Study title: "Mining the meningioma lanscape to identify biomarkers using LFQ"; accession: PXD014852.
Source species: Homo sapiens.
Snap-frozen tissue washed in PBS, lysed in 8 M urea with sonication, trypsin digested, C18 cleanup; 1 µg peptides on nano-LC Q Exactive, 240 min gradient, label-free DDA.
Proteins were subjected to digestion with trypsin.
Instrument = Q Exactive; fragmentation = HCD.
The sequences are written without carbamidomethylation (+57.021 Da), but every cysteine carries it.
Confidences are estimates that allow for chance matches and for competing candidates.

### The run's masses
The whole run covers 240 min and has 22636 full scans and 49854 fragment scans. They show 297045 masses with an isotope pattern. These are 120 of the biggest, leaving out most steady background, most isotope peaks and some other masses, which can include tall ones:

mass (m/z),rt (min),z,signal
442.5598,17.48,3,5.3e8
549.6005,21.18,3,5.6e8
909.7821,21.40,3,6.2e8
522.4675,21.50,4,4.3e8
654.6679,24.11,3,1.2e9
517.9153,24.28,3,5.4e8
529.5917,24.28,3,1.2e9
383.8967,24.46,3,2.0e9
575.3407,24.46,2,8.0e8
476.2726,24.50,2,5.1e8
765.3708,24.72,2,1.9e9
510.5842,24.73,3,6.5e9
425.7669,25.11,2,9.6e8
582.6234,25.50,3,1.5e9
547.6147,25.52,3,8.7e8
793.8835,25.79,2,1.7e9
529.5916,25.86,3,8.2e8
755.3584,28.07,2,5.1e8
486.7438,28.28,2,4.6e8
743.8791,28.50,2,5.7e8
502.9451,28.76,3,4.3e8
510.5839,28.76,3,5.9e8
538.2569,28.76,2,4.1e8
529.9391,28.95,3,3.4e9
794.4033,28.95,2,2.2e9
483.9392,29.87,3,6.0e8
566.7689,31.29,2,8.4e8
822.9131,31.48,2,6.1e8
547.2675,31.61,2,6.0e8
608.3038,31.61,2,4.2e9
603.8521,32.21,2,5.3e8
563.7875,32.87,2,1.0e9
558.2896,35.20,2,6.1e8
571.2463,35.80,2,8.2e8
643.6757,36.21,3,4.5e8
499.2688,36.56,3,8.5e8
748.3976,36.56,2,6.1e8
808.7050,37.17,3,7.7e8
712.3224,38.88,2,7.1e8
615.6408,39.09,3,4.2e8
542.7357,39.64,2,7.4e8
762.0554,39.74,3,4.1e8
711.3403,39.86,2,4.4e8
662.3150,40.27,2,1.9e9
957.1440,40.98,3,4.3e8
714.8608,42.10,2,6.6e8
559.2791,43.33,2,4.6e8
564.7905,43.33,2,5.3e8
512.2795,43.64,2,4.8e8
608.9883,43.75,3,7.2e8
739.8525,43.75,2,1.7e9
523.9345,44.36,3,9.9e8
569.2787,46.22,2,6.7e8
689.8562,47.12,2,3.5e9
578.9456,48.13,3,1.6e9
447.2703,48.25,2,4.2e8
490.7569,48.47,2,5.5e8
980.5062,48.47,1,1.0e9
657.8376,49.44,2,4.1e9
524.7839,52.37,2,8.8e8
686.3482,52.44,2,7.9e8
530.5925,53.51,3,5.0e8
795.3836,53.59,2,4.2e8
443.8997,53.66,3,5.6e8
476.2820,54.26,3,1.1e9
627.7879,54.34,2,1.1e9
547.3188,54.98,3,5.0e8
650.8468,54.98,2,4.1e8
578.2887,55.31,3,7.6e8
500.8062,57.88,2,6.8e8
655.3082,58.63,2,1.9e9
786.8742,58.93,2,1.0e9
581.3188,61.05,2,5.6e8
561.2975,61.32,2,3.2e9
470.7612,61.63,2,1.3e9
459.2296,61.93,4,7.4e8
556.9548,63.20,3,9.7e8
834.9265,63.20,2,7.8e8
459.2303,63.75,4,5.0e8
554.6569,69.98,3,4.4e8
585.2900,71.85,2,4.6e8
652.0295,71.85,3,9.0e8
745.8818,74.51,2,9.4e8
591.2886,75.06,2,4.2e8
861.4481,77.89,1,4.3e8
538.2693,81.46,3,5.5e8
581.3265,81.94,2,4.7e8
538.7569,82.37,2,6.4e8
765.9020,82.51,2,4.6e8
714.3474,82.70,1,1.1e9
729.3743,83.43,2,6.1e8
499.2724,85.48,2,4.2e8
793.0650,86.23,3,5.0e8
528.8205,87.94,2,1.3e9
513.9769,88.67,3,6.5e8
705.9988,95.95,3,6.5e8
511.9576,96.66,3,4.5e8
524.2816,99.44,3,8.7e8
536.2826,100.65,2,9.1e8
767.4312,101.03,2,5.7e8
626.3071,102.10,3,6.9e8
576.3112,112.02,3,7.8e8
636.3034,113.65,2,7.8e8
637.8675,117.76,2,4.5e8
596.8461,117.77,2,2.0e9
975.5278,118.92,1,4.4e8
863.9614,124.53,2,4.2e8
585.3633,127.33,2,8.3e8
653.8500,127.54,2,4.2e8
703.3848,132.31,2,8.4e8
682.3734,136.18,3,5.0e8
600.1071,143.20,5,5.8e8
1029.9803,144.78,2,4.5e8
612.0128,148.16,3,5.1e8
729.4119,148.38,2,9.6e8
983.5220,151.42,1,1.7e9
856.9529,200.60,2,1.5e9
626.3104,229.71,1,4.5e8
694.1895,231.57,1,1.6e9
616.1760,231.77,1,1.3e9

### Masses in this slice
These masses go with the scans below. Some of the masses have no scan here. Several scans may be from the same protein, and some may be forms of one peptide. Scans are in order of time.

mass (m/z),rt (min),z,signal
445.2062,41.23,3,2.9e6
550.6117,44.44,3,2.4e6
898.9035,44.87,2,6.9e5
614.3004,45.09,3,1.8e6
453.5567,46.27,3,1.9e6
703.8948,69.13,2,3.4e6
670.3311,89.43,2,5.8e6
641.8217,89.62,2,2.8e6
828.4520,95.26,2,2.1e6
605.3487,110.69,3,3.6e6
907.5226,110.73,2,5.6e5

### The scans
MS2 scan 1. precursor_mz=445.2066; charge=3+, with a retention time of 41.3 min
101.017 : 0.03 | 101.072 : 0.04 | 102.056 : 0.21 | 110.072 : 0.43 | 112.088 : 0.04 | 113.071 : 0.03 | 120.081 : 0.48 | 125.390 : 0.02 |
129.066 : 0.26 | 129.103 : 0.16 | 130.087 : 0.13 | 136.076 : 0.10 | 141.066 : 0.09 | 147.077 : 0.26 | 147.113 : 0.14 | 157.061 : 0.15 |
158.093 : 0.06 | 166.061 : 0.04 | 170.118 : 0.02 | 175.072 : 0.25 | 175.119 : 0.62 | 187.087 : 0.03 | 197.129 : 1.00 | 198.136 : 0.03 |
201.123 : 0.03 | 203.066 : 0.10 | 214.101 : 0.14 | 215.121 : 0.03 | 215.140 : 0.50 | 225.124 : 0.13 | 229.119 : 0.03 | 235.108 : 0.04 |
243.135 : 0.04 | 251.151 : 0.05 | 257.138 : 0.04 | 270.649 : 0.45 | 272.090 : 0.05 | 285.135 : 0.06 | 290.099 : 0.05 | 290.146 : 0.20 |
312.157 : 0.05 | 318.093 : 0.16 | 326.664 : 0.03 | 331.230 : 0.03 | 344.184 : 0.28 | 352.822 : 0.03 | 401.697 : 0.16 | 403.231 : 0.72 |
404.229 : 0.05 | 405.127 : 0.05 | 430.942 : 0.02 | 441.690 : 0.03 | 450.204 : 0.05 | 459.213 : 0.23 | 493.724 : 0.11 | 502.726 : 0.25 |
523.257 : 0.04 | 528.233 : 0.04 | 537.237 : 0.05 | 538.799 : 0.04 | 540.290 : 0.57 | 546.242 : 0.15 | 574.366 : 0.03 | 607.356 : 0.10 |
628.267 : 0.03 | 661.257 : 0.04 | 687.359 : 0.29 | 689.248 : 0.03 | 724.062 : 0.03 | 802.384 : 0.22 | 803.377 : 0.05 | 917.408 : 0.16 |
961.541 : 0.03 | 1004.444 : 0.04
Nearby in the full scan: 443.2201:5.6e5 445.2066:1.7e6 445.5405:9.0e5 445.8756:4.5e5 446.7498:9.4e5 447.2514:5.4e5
Marked peaks:
175.119 → y1
290.146 → y2
403.231 → y3
540.290 → y4
270.649 → y4^2
687.359 → y5
344.184 → y5^2
802.384 → y6
401.697 → y6^2
917.408 → y7
459.213 → y7^2
1004.444 → y8
502.726 → y8^2
546.242 → y9^2
243.135 → b2
158.093 → y1-NH3
450.204 → y7-H2O^2
493.724 → y8-H2O^2
537.237 → y9-H2O^2
225.124 → b2-H2O
312.157 → b3-H2O
102.056 → a1
215.140 → a2
147.077 → int. SS-CO
157.061 → int. SS-H2O
175.072 → int. SS
201.123 → int. LS
203.066 → int. SD
229.119 → int. LD
251.151 → int. HL
257.138 → int. FH-CO
272.090 → int. SSD-H2O
285.135 → int. FH
290.099 → int. SSD
318.093 → int. SDD
405.127 → int. SSDD
110.072 → H immonium
112.088 → R-NH3 immonium
120.081 → F immonium
Sequence: ELSSDDFHLDR
Confidence: almost certain
Next best: none

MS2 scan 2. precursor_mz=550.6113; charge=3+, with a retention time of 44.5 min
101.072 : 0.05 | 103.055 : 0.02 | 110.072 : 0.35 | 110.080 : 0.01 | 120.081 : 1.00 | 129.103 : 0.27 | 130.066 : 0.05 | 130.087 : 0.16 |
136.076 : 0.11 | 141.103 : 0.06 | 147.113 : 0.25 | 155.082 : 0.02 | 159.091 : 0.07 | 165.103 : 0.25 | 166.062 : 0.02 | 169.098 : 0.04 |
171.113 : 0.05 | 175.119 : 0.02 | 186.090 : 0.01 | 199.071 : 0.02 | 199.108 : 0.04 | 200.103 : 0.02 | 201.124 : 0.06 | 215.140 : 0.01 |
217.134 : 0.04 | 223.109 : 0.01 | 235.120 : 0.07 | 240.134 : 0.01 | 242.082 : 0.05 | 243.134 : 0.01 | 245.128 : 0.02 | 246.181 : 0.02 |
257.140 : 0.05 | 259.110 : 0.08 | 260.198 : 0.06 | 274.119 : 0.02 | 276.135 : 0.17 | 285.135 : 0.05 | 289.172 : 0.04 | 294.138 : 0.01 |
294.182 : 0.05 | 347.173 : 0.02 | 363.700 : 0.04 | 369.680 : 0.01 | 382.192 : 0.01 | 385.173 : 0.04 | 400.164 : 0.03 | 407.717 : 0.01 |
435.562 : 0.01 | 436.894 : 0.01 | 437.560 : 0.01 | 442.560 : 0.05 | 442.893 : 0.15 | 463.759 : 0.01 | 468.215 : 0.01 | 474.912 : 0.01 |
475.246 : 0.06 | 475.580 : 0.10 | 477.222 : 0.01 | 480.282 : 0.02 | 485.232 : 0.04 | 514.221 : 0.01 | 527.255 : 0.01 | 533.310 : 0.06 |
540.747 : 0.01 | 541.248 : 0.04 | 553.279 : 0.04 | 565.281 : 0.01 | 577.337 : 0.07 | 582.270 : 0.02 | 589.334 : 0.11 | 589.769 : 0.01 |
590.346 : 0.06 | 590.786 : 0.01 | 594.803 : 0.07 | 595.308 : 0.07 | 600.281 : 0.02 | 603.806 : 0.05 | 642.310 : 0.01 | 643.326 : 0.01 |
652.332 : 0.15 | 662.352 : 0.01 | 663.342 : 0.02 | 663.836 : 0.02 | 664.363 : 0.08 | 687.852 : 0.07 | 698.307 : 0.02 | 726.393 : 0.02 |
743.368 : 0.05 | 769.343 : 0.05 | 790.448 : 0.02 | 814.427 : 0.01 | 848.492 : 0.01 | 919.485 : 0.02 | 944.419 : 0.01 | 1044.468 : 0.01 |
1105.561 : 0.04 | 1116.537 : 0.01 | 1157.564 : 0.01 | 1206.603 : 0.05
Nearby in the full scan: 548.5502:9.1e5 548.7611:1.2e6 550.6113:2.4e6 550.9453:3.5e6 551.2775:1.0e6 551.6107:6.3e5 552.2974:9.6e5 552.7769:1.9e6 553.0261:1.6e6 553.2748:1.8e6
Marked peaks:
147.113 → y1
260.198 → y2
533.310 → y4
662.352 → y5
790.448 → y6
919.485 → y7
1105.561 → y9
553.279 → y9^2
1206.603 → y10
603.806 → y10^2
652.332 → y11^2
687.852 → y12^2
276.135 → b2
347.173 → b3
129.103 → y1-H2O
130.087 → y1-NH3
594.803 → y10-H2O^2
643.326 → y11-H2O^2
259.110 → b2-NH3
141.103 → int. AP-CO
169.098 → int. AP
171.113 → int. PT-CO
199.108 → int. PT
200.103 → int. QA
274.119 → int. SW
385.173 → int. PTGE
642.310 → int. PTGEEK
101.072 → Q immonium
120.081 → F immonium
159.091 → W immonium
595.308 → y10-H2O^2 M+1
Sequence: FQAPTGEEKESWIK
Confidence: almost certain
Next best: none

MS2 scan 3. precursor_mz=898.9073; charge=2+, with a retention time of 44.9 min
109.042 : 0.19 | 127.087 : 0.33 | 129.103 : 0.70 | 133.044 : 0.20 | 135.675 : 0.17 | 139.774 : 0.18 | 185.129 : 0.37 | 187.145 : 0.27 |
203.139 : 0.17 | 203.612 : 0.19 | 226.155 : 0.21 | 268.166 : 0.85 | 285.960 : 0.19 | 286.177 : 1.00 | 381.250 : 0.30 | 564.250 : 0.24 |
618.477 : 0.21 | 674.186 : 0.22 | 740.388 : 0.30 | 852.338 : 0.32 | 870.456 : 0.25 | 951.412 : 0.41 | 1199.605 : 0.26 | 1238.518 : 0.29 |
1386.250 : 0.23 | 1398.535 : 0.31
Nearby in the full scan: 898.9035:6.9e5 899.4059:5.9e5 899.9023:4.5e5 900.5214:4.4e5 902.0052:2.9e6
Marked peaks:
564.250 → y5
852.338 → y7
951.412 → y8
1238.518 → y11
1398.535 → y12
185.129 → b2
286.177 → b3
129.103 → y1-H2O
268.166 → b3-H2O
381.250 → b4-H2O
133.044 → C(cam) immonium
Sequence: LATLCSAEVCQCAEGK
Confidence: highly likely
Next best: none

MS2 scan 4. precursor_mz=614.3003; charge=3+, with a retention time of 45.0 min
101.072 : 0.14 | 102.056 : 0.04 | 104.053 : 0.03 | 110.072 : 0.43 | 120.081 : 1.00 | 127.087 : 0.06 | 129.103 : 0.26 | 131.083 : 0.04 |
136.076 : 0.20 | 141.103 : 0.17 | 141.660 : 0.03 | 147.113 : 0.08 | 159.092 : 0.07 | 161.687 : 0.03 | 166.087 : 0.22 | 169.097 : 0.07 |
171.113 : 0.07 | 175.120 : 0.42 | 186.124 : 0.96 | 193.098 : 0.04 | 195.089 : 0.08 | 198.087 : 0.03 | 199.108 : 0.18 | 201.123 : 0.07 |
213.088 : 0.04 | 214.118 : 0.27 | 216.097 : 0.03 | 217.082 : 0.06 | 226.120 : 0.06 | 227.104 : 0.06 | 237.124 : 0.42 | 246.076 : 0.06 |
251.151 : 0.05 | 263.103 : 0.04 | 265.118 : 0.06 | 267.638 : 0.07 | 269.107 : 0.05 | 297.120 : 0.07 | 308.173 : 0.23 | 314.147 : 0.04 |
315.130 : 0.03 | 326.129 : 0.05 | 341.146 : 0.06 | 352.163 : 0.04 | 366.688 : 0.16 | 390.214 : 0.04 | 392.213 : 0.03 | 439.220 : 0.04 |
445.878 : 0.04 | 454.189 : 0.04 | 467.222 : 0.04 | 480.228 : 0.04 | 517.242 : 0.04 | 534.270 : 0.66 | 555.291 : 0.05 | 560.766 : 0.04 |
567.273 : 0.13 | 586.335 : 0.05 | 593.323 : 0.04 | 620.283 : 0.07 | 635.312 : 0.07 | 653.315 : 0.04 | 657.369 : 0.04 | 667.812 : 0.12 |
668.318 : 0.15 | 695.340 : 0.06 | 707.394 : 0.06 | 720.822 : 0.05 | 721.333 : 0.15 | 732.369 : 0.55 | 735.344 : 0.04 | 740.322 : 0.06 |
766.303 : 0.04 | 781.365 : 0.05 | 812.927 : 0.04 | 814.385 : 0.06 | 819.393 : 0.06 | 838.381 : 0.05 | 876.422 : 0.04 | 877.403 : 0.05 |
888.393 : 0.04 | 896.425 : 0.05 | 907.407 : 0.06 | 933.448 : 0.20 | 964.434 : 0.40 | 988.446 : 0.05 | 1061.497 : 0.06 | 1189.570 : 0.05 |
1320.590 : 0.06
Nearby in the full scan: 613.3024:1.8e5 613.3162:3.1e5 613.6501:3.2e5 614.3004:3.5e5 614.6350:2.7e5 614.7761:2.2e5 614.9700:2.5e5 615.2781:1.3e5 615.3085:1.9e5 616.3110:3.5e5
Marked peaks:
175.120 → y1
534.270 → y4
267.638 → y4^2
635.312 → y5
732.369 → y6
366.688 → y6^2
819.393 → y7
876.422 → y8
933.448 → y9
467.222 → y9^2
1061.497 → y10
1189.570 → y11
1320.590 → y12
814.385 → y15^2
214.118 → b2
517.242 → y4-NH3
720.822 → y13-NH3^2
186.124 → a2
171.113 → int. LG
195.089 → int. GH
199.108 → int. PT
263.103 → int. FD
269.107 → int. HM
308.173 → int. LGH
314.147 → int. QQG
326.129 → int. GHM
454.189 → int. GHMQ
101.072 → Q immonium
104.053 → M immonium
110.072 → H immonium
120.081 → F immonium
Sequence: NVLGHMQQGGSPTPFDR
Confidence: almost certain
Next best: none

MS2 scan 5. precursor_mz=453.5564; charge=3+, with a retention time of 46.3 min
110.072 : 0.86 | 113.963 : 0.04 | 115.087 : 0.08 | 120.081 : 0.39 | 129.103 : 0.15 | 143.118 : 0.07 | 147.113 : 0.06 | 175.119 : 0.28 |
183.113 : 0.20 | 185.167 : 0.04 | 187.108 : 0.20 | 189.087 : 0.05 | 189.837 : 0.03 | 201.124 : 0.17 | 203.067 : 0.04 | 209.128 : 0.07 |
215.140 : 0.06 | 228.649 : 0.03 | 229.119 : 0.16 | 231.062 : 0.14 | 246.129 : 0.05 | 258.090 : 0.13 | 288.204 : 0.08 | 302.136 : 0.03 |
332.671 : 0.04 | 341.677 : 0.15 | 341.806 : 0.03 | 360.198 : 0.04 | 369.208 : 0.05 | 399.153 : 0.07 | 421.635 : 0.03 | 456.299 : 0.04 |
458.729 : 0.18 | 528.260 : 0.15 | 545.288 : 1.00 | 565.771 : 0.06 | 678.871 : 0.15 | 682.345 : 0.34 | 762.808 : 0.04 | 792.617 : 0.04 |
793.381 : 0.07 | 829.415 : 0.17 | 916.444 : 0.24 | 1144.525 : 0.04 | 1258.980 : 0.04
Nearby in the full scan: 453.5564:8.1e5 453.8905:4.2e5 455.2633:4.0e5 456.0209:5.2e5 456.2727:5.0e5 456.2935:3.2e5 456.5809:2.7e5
Marked peaks:
175.119 → y1
288.204 → y2
545.288 → y4
682.345 → y5
341.677 → y5^2
829.415 → y6
916.444 → y7
458.729 → y7^2
565.771 → y9^2
229.119 → b2
528.260 → y4-NH3
201.124 → a2
187.108 → int. VS
203.067 → int. DD-CO
231.062 → int. DD
258.090 → int. PC
302.136 → int. DVS
110.072 → H immonium
120.081 → F immonium
Sequence: LDDVSFHPCIR
Confidence: almost certain
Next best: none

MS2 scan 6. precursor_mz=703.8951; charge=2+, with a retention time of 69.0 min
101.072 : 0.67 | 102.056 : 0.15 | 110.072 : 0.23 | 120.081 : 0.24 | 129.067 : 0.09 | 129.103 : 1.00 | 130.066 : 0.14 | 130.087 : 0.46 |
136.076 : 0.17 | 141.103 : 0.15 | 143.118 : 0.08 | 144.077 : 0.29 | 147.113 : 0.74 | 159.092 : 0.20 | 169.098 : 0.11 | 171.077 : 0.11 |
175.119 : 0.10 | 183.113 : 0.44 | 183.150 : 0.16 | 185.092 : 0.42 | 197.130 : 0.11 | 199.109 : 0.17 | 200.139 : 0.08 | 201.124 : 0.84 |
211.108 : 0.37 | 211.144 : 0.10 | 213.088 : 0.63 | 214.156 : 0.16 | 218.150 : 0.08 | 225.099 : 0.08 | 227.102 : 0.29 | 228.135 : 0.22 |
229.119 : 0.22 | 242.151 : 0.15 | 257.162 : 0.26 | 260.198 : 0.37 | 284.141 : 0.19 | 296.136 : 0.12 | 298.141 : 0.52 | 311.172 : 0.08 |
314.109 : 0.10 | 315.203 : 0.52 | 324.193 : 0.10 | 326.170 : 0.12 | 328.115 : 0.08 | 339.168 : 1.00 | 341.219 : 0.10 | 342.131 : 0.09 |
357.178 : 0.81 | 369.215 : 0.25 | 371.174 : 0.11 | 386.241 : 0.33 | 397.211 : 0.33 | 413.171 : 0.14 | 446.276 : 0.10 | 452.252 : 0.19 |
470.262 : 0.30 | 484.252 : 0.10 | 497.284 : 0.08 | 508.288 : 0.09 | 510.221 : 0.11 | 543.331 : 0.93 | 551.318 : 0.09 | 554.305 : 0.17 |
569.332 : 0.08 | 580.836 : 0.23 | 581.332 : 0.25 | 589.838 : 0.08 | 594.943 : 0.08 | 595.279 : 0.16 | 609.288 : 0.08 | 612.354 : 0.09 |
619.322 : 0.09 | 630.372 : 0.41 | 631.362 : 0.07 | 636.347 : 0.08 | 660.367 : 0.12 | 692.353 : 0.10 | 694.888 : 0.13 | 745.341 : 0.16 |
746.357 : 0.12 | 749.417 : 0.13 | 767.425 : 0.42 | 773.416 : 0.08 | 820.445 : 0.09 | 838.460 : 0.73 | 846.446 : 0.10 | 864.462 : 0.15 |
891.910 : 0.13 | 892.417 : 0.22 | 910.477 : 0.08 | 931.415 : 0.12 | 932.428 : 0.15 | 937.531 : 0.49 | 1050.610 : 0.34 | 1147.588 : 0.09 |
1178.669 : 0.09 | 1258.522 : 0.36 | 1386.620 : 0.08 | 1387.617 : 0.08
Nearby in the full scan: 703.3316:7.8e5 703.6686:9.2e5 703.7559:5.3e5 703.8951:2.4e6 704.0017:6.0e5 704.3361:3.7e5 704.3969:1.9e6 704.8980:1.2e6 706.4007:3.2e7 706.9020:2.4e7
Marked peaks:
147.113 → y1
260.198 → y2
446.276 → y3
543.331 → y4
767.425 → y6
838.460 → y7
937.531 → y8
1050.610 → y9
1178.669 → y10
589.838 → y10^2
229.119 → b2
357.178 → b3
470.262 → b4
569.332 → b5
864.462 → b8
1147.588 → b10
129.103 → y1-H2O
130.087 → y1-NH3
612.354 → y5-H2O
749.417 → y6-H2O
820.445 → y7-H2O
580.836 → y10-H2O^2
581.332 → y10-NH3^2
211.108 → b2-H2O
339.168 → b3-H2O
452.252 → b4-H2O
551.318 → b5-H2O
846.446 → b8-H2O
102.056 → a1
201.124 → a2
694.888 → precursor-H2O^2
185.092 → int. SP
200.139 → int. VQ-CO
214.156 → int. QL-CO
225.099 → int. HS
228.135 → int. VQ
242.151 → int. QL
284.141 → int. PW
296.136 → int. AHS
341.219 → int. VQL
371.174 → int. SPW
101.072 → Q immonium
110.072 → H immonium
159.092 → W immonium
Sequence: EVQLVAHSPWLK
Confidence: almost certain
Next best: none

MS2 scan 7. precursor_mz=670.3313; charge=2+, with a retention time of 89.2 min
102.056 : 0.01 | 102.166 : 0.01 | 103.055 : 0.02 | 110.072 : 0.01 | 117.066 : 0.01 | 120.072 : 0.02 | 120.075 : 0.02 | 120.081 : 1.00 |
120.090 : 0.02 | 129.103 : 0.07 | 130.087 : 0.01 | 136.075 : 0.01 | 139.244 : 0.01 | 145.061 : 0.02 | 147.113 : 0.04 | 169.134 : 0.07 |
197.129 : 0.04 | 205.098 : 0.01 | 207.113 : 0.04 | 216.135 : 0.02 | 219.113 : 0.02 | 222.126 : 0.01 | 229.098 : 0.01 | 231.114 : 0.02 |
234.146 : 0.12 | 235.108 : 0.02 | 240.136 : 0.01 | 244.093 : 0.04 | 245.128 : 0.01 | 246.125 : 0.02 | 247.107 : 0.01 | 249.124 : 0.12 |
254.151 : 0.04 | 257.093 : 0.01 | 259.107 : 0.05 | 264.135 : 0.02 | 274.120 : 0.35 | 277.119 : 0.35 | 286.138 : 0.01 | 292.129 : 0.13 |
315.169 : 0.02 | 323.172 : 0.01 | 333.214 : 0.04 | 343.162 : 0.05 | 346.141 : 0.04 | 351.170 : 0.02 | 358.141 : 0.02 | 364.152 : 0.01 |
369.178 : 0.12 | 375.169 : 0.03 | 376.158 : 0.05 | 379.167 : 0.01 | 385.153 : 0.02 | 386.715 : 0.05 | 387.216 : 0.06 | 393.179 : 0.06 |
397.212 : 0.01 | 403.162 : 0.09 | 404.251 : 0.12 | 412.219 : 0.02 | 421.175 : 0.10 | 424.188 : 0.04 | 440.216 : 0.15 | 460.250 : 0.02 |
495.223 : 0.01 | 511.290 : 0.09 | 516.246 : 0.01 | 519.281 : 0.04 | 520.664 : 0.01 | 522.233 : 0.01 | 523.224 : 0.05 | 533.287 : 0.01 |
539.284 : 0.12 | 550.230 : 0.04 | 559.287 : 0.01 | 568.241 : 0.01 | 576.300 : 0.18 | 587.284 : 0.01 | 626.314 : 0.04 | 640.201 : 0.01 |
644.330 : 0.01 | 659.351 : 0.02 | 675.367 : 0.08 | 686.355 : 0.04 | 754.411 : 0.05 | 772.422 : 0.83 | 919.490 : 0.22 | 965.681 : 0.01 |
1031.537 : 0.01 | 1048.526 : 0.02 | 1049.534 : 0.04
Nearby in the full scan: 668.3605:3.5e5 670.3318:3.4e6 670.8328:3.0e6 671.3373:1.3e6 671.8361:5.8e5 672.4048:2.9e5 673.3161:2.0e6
Marked peaks:
147.113 → y1
234.146 → y2
333.214 → y3
404.251 → y4
519.281 → y5
576.300 → y6
675.367 → y7
772.422 → y8
386.715 → y8^2
919.490 → y9
460.250 → y9^2
1048.526 → y10
145.061 → b2
292.129 → b3
421.175 → b4
568.241 → b5
129.103 → y1-H2O
130.087 → y1-NH3
216.135 → y2-H2O
754.411 → y8-H2O
274.120 → b3-H2O
403.162 → b4-H2O
550.230 → b5-H2O
117.066 → a2
264.135 → a3
393.179 → a4
169.134 → int. PV-CO
197.129 → int. PV
207.113 → int. SF-CO
235.108 → int. SF
244.093 → int. GDA
245.128 → int. FP
249.124 → int. FE-CO
254.151 → int. PVG
259.107 → int. FE-H2O
277.119 → int. FE
286.138 → int. DAV
343.162 → int. VGDA
346.141 → int. SFE-H2O
364.152 → int. SFE
369.178 → int. PVGD
424.188 → int. FEF
440.216 → int. PVGDA
539.284 → int. PVGDAV
102.056 → E immonium
120.081 → F immonium
Sequence: GSFEFPVGDAVSK
Confidence: almost certain
Next best: none

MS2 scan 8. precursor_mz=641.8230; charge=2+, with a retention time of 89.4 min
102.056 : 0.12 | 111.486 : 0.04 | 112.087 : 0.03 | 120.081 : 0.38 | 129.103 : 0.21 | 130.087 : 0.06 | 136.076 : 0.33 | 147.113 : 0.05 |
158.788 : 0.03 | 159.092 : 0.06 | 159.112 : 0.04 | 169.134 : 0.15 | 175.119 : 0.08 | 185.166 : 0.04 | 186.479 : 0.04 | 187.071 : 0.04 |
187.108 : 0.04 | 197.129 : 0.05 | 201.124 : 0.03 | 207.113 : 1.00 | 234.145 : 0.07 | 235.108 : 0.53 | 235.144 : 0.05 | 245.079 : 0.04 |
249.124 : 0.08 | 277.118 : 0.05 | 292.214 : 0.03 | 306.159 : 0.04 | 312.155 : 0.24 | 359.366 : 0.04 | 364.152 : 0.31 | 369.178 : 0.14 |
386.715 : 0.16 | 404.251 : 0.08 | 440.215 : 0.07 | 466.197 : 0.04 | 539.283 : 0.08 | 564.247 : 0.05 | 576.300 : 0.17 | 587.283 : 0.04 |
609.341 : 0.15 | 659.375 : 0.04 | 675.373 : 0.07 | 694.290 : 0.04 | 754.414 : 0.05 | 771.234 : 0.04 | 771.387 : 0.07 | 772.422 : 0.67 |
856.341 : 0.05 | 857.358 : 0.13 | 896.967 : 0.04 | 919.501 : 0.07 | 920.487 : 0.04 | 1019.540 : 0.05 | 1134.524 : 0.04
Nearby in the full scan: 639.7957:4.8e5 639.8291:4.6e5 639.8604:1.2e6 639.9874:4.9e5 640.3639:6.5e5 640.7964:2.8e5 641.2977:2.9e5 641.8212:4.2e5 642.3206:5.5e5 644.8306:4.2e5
Compared with scan 7, the neutral mass is about 57.02 Da lighter. The peaks in common include scan 7's y1, y2, y4, y6, y7, y8 and y8^2. Moved by the same mass: that scan's b3 to 235.108 (b2 here), b4 to 364.152 (b3 here).
Marked peaks:
147.113 → y1
234.145 → y2
404.251 → y4
576.300 → y6
675.373 → y7
772.422 → y8
386.715 → y8^2
235.108 → b2
364.152 → b3
129.103 → y1-H2O
130.087 → y1-NH3
754.414 → y8-H2O
207.113 → a2
159.112 → int. VS-CO
169.134 → int. PV-CO
187.071 → int. DA
187.108 → int. VS
197.129 → int. PV
249.124 → int. FE-CO
277.118 → int. FE
369.178 → int. PVGD
440.215 → int. PVGDA
539.283 → int. PVGDAV
102.056 → E immonium
120.081 → F immonium
Sequence: SFEFPVGDAVSK
Confidence: almost certain
Next best: none

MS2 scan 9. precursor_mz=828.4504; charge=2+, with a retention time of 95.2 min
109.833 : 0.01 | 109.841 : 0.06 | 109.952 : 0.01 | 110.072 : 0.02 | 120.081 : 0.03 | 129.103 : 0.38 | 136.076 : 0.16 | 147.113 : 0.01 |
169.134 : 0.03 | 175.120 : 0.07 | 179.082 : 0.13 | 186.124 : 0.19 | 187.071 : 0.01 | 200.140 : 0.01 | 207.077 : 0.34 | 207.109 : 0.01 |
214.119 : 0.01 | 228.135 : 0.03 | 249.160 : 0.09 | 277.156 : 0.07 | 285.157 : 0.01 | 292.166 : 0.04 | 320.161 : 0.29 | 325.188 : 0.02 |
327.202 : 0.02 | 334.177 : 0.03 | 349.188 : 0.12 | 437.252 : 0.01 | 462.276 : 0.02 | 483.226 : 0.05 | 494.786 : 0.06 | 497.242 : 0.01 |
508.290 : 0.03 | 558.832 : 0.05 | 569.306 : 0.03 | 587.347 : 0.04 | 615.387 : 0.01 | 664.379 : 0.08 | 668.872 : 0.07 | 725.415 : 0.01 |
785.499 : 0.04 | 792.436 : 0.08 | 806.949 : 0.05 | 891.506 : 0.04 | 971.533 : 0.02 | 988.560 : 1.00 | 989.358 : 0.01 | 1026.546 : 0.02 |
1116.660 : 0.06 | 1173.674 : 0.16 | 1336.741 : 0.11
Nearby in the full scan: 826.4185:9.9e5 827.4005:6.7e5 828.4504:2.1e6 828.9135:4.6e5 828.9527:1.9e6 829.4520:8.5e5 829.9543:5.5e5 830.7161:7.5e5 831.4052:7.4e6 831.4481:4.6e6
Marked peaks:
175.120 → y1
437.252 → y3
508.290 → y4
664.379 → y6
792.436 → y7
891.506 → y8
988.560 → y9
494.786 → y9^2
1116.660 → y10
558.832 → y10^2
1173.674 → y11
587.347 → y11^2
1336.741 → y12
668.872 → y12^2
725.415 → y13^2
207.077 → b1
320.161 → b2
483.226 → b3
971.533 → y9-NH3
179.082 → a1
292.166 → a2
186.124 → int. GK
200.140 → int. VQ-CO
228.135 → int. VQ
249.160 → int. IY-CO
277.156 → int. IY
285.157 → int. VQG
325.188 → int. PVQ
334.177 → int. IYG
349.188 → int. YGK
462.276 → int. IYGK
136.076 → Y immonium
Sequence: [Carbamyl]-YIYGKPVQGVAYVR
Confidence: highly likely
Next best: none

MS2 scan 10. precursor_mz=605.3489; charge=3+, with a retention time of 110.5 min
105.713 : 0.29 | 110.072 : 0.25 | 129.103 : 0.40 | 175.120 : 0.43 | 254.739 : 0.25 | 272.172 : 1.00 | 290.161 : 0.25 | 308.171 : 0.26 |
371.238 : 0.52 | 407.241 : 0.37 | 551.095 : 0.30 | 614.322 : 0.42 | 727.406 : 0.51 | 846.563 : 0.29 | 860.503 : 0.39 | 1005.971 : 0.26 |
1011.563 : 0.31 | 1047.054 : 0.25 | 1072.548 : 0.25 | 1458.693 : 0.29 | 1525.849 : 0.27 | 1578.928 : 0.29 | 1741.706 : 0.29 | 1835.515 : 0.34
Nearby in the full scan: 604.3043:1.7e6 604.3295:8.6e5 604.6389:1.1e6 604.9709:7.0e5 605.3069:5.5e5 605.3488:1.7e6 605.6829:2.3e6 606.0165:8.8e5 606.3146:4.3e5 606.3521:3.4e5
Marked peaks:
175.120 → y1
272.172 → y2
371.238 → y3
614.322 → y5
727.406 → y6
1011.563 → y9
308.171 → b3
407.241 → b4
860.503 → b9
290.161 → b3-H2O
1525.849 → b15-NH3
110.072 → H immonium
Sequence: HLGVPLSVGVQLQDVPR
Confidence: almost certain
Next best: none

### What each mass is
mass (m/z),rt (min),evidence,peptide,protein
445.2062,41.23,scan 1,ELSSDDFHLDR,GLG1
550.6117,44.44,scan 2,FQAPTGEEKESWIK,PLEKHO2
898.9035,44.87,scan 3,LATLCSAEVCQCAEGK,C4A (or a close relative)
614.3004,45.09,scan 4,NVLGHMQQGGSPTPFDR,PFKM
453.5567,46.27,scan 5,LDDVSFHPCIR,AP3M1
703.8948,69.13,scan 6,EVQLVAHSPWLK,C4A (or a close relative)
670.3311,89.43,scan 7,GSFEFPVGDAVSK,C4A (or a close relative)
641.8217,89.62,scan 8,SFEFPVGDAVSK,C4A (or a close relative)
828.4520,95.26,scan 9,[Carbamyl]-YIYGKPVQGVAYVR,C4A (or a close relative)
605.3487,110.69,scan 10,HLGVPLSVGVQLQDVPR,C4A (or a close relative)
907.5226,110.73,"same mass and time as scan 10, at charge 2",HLGVPLSVGVQLQDVPR,C4A (or a close relative)

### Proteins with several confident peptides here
- Scans 3, 6, 7, 8, 9 and 10: 6 peptides of Complement C4-A (C4A, P0C0L4). These scans cover residues 32-48, 107-118, 270-283, 917-929 and 1579-1594 of its 1744 residues. Each could also come from a close relative.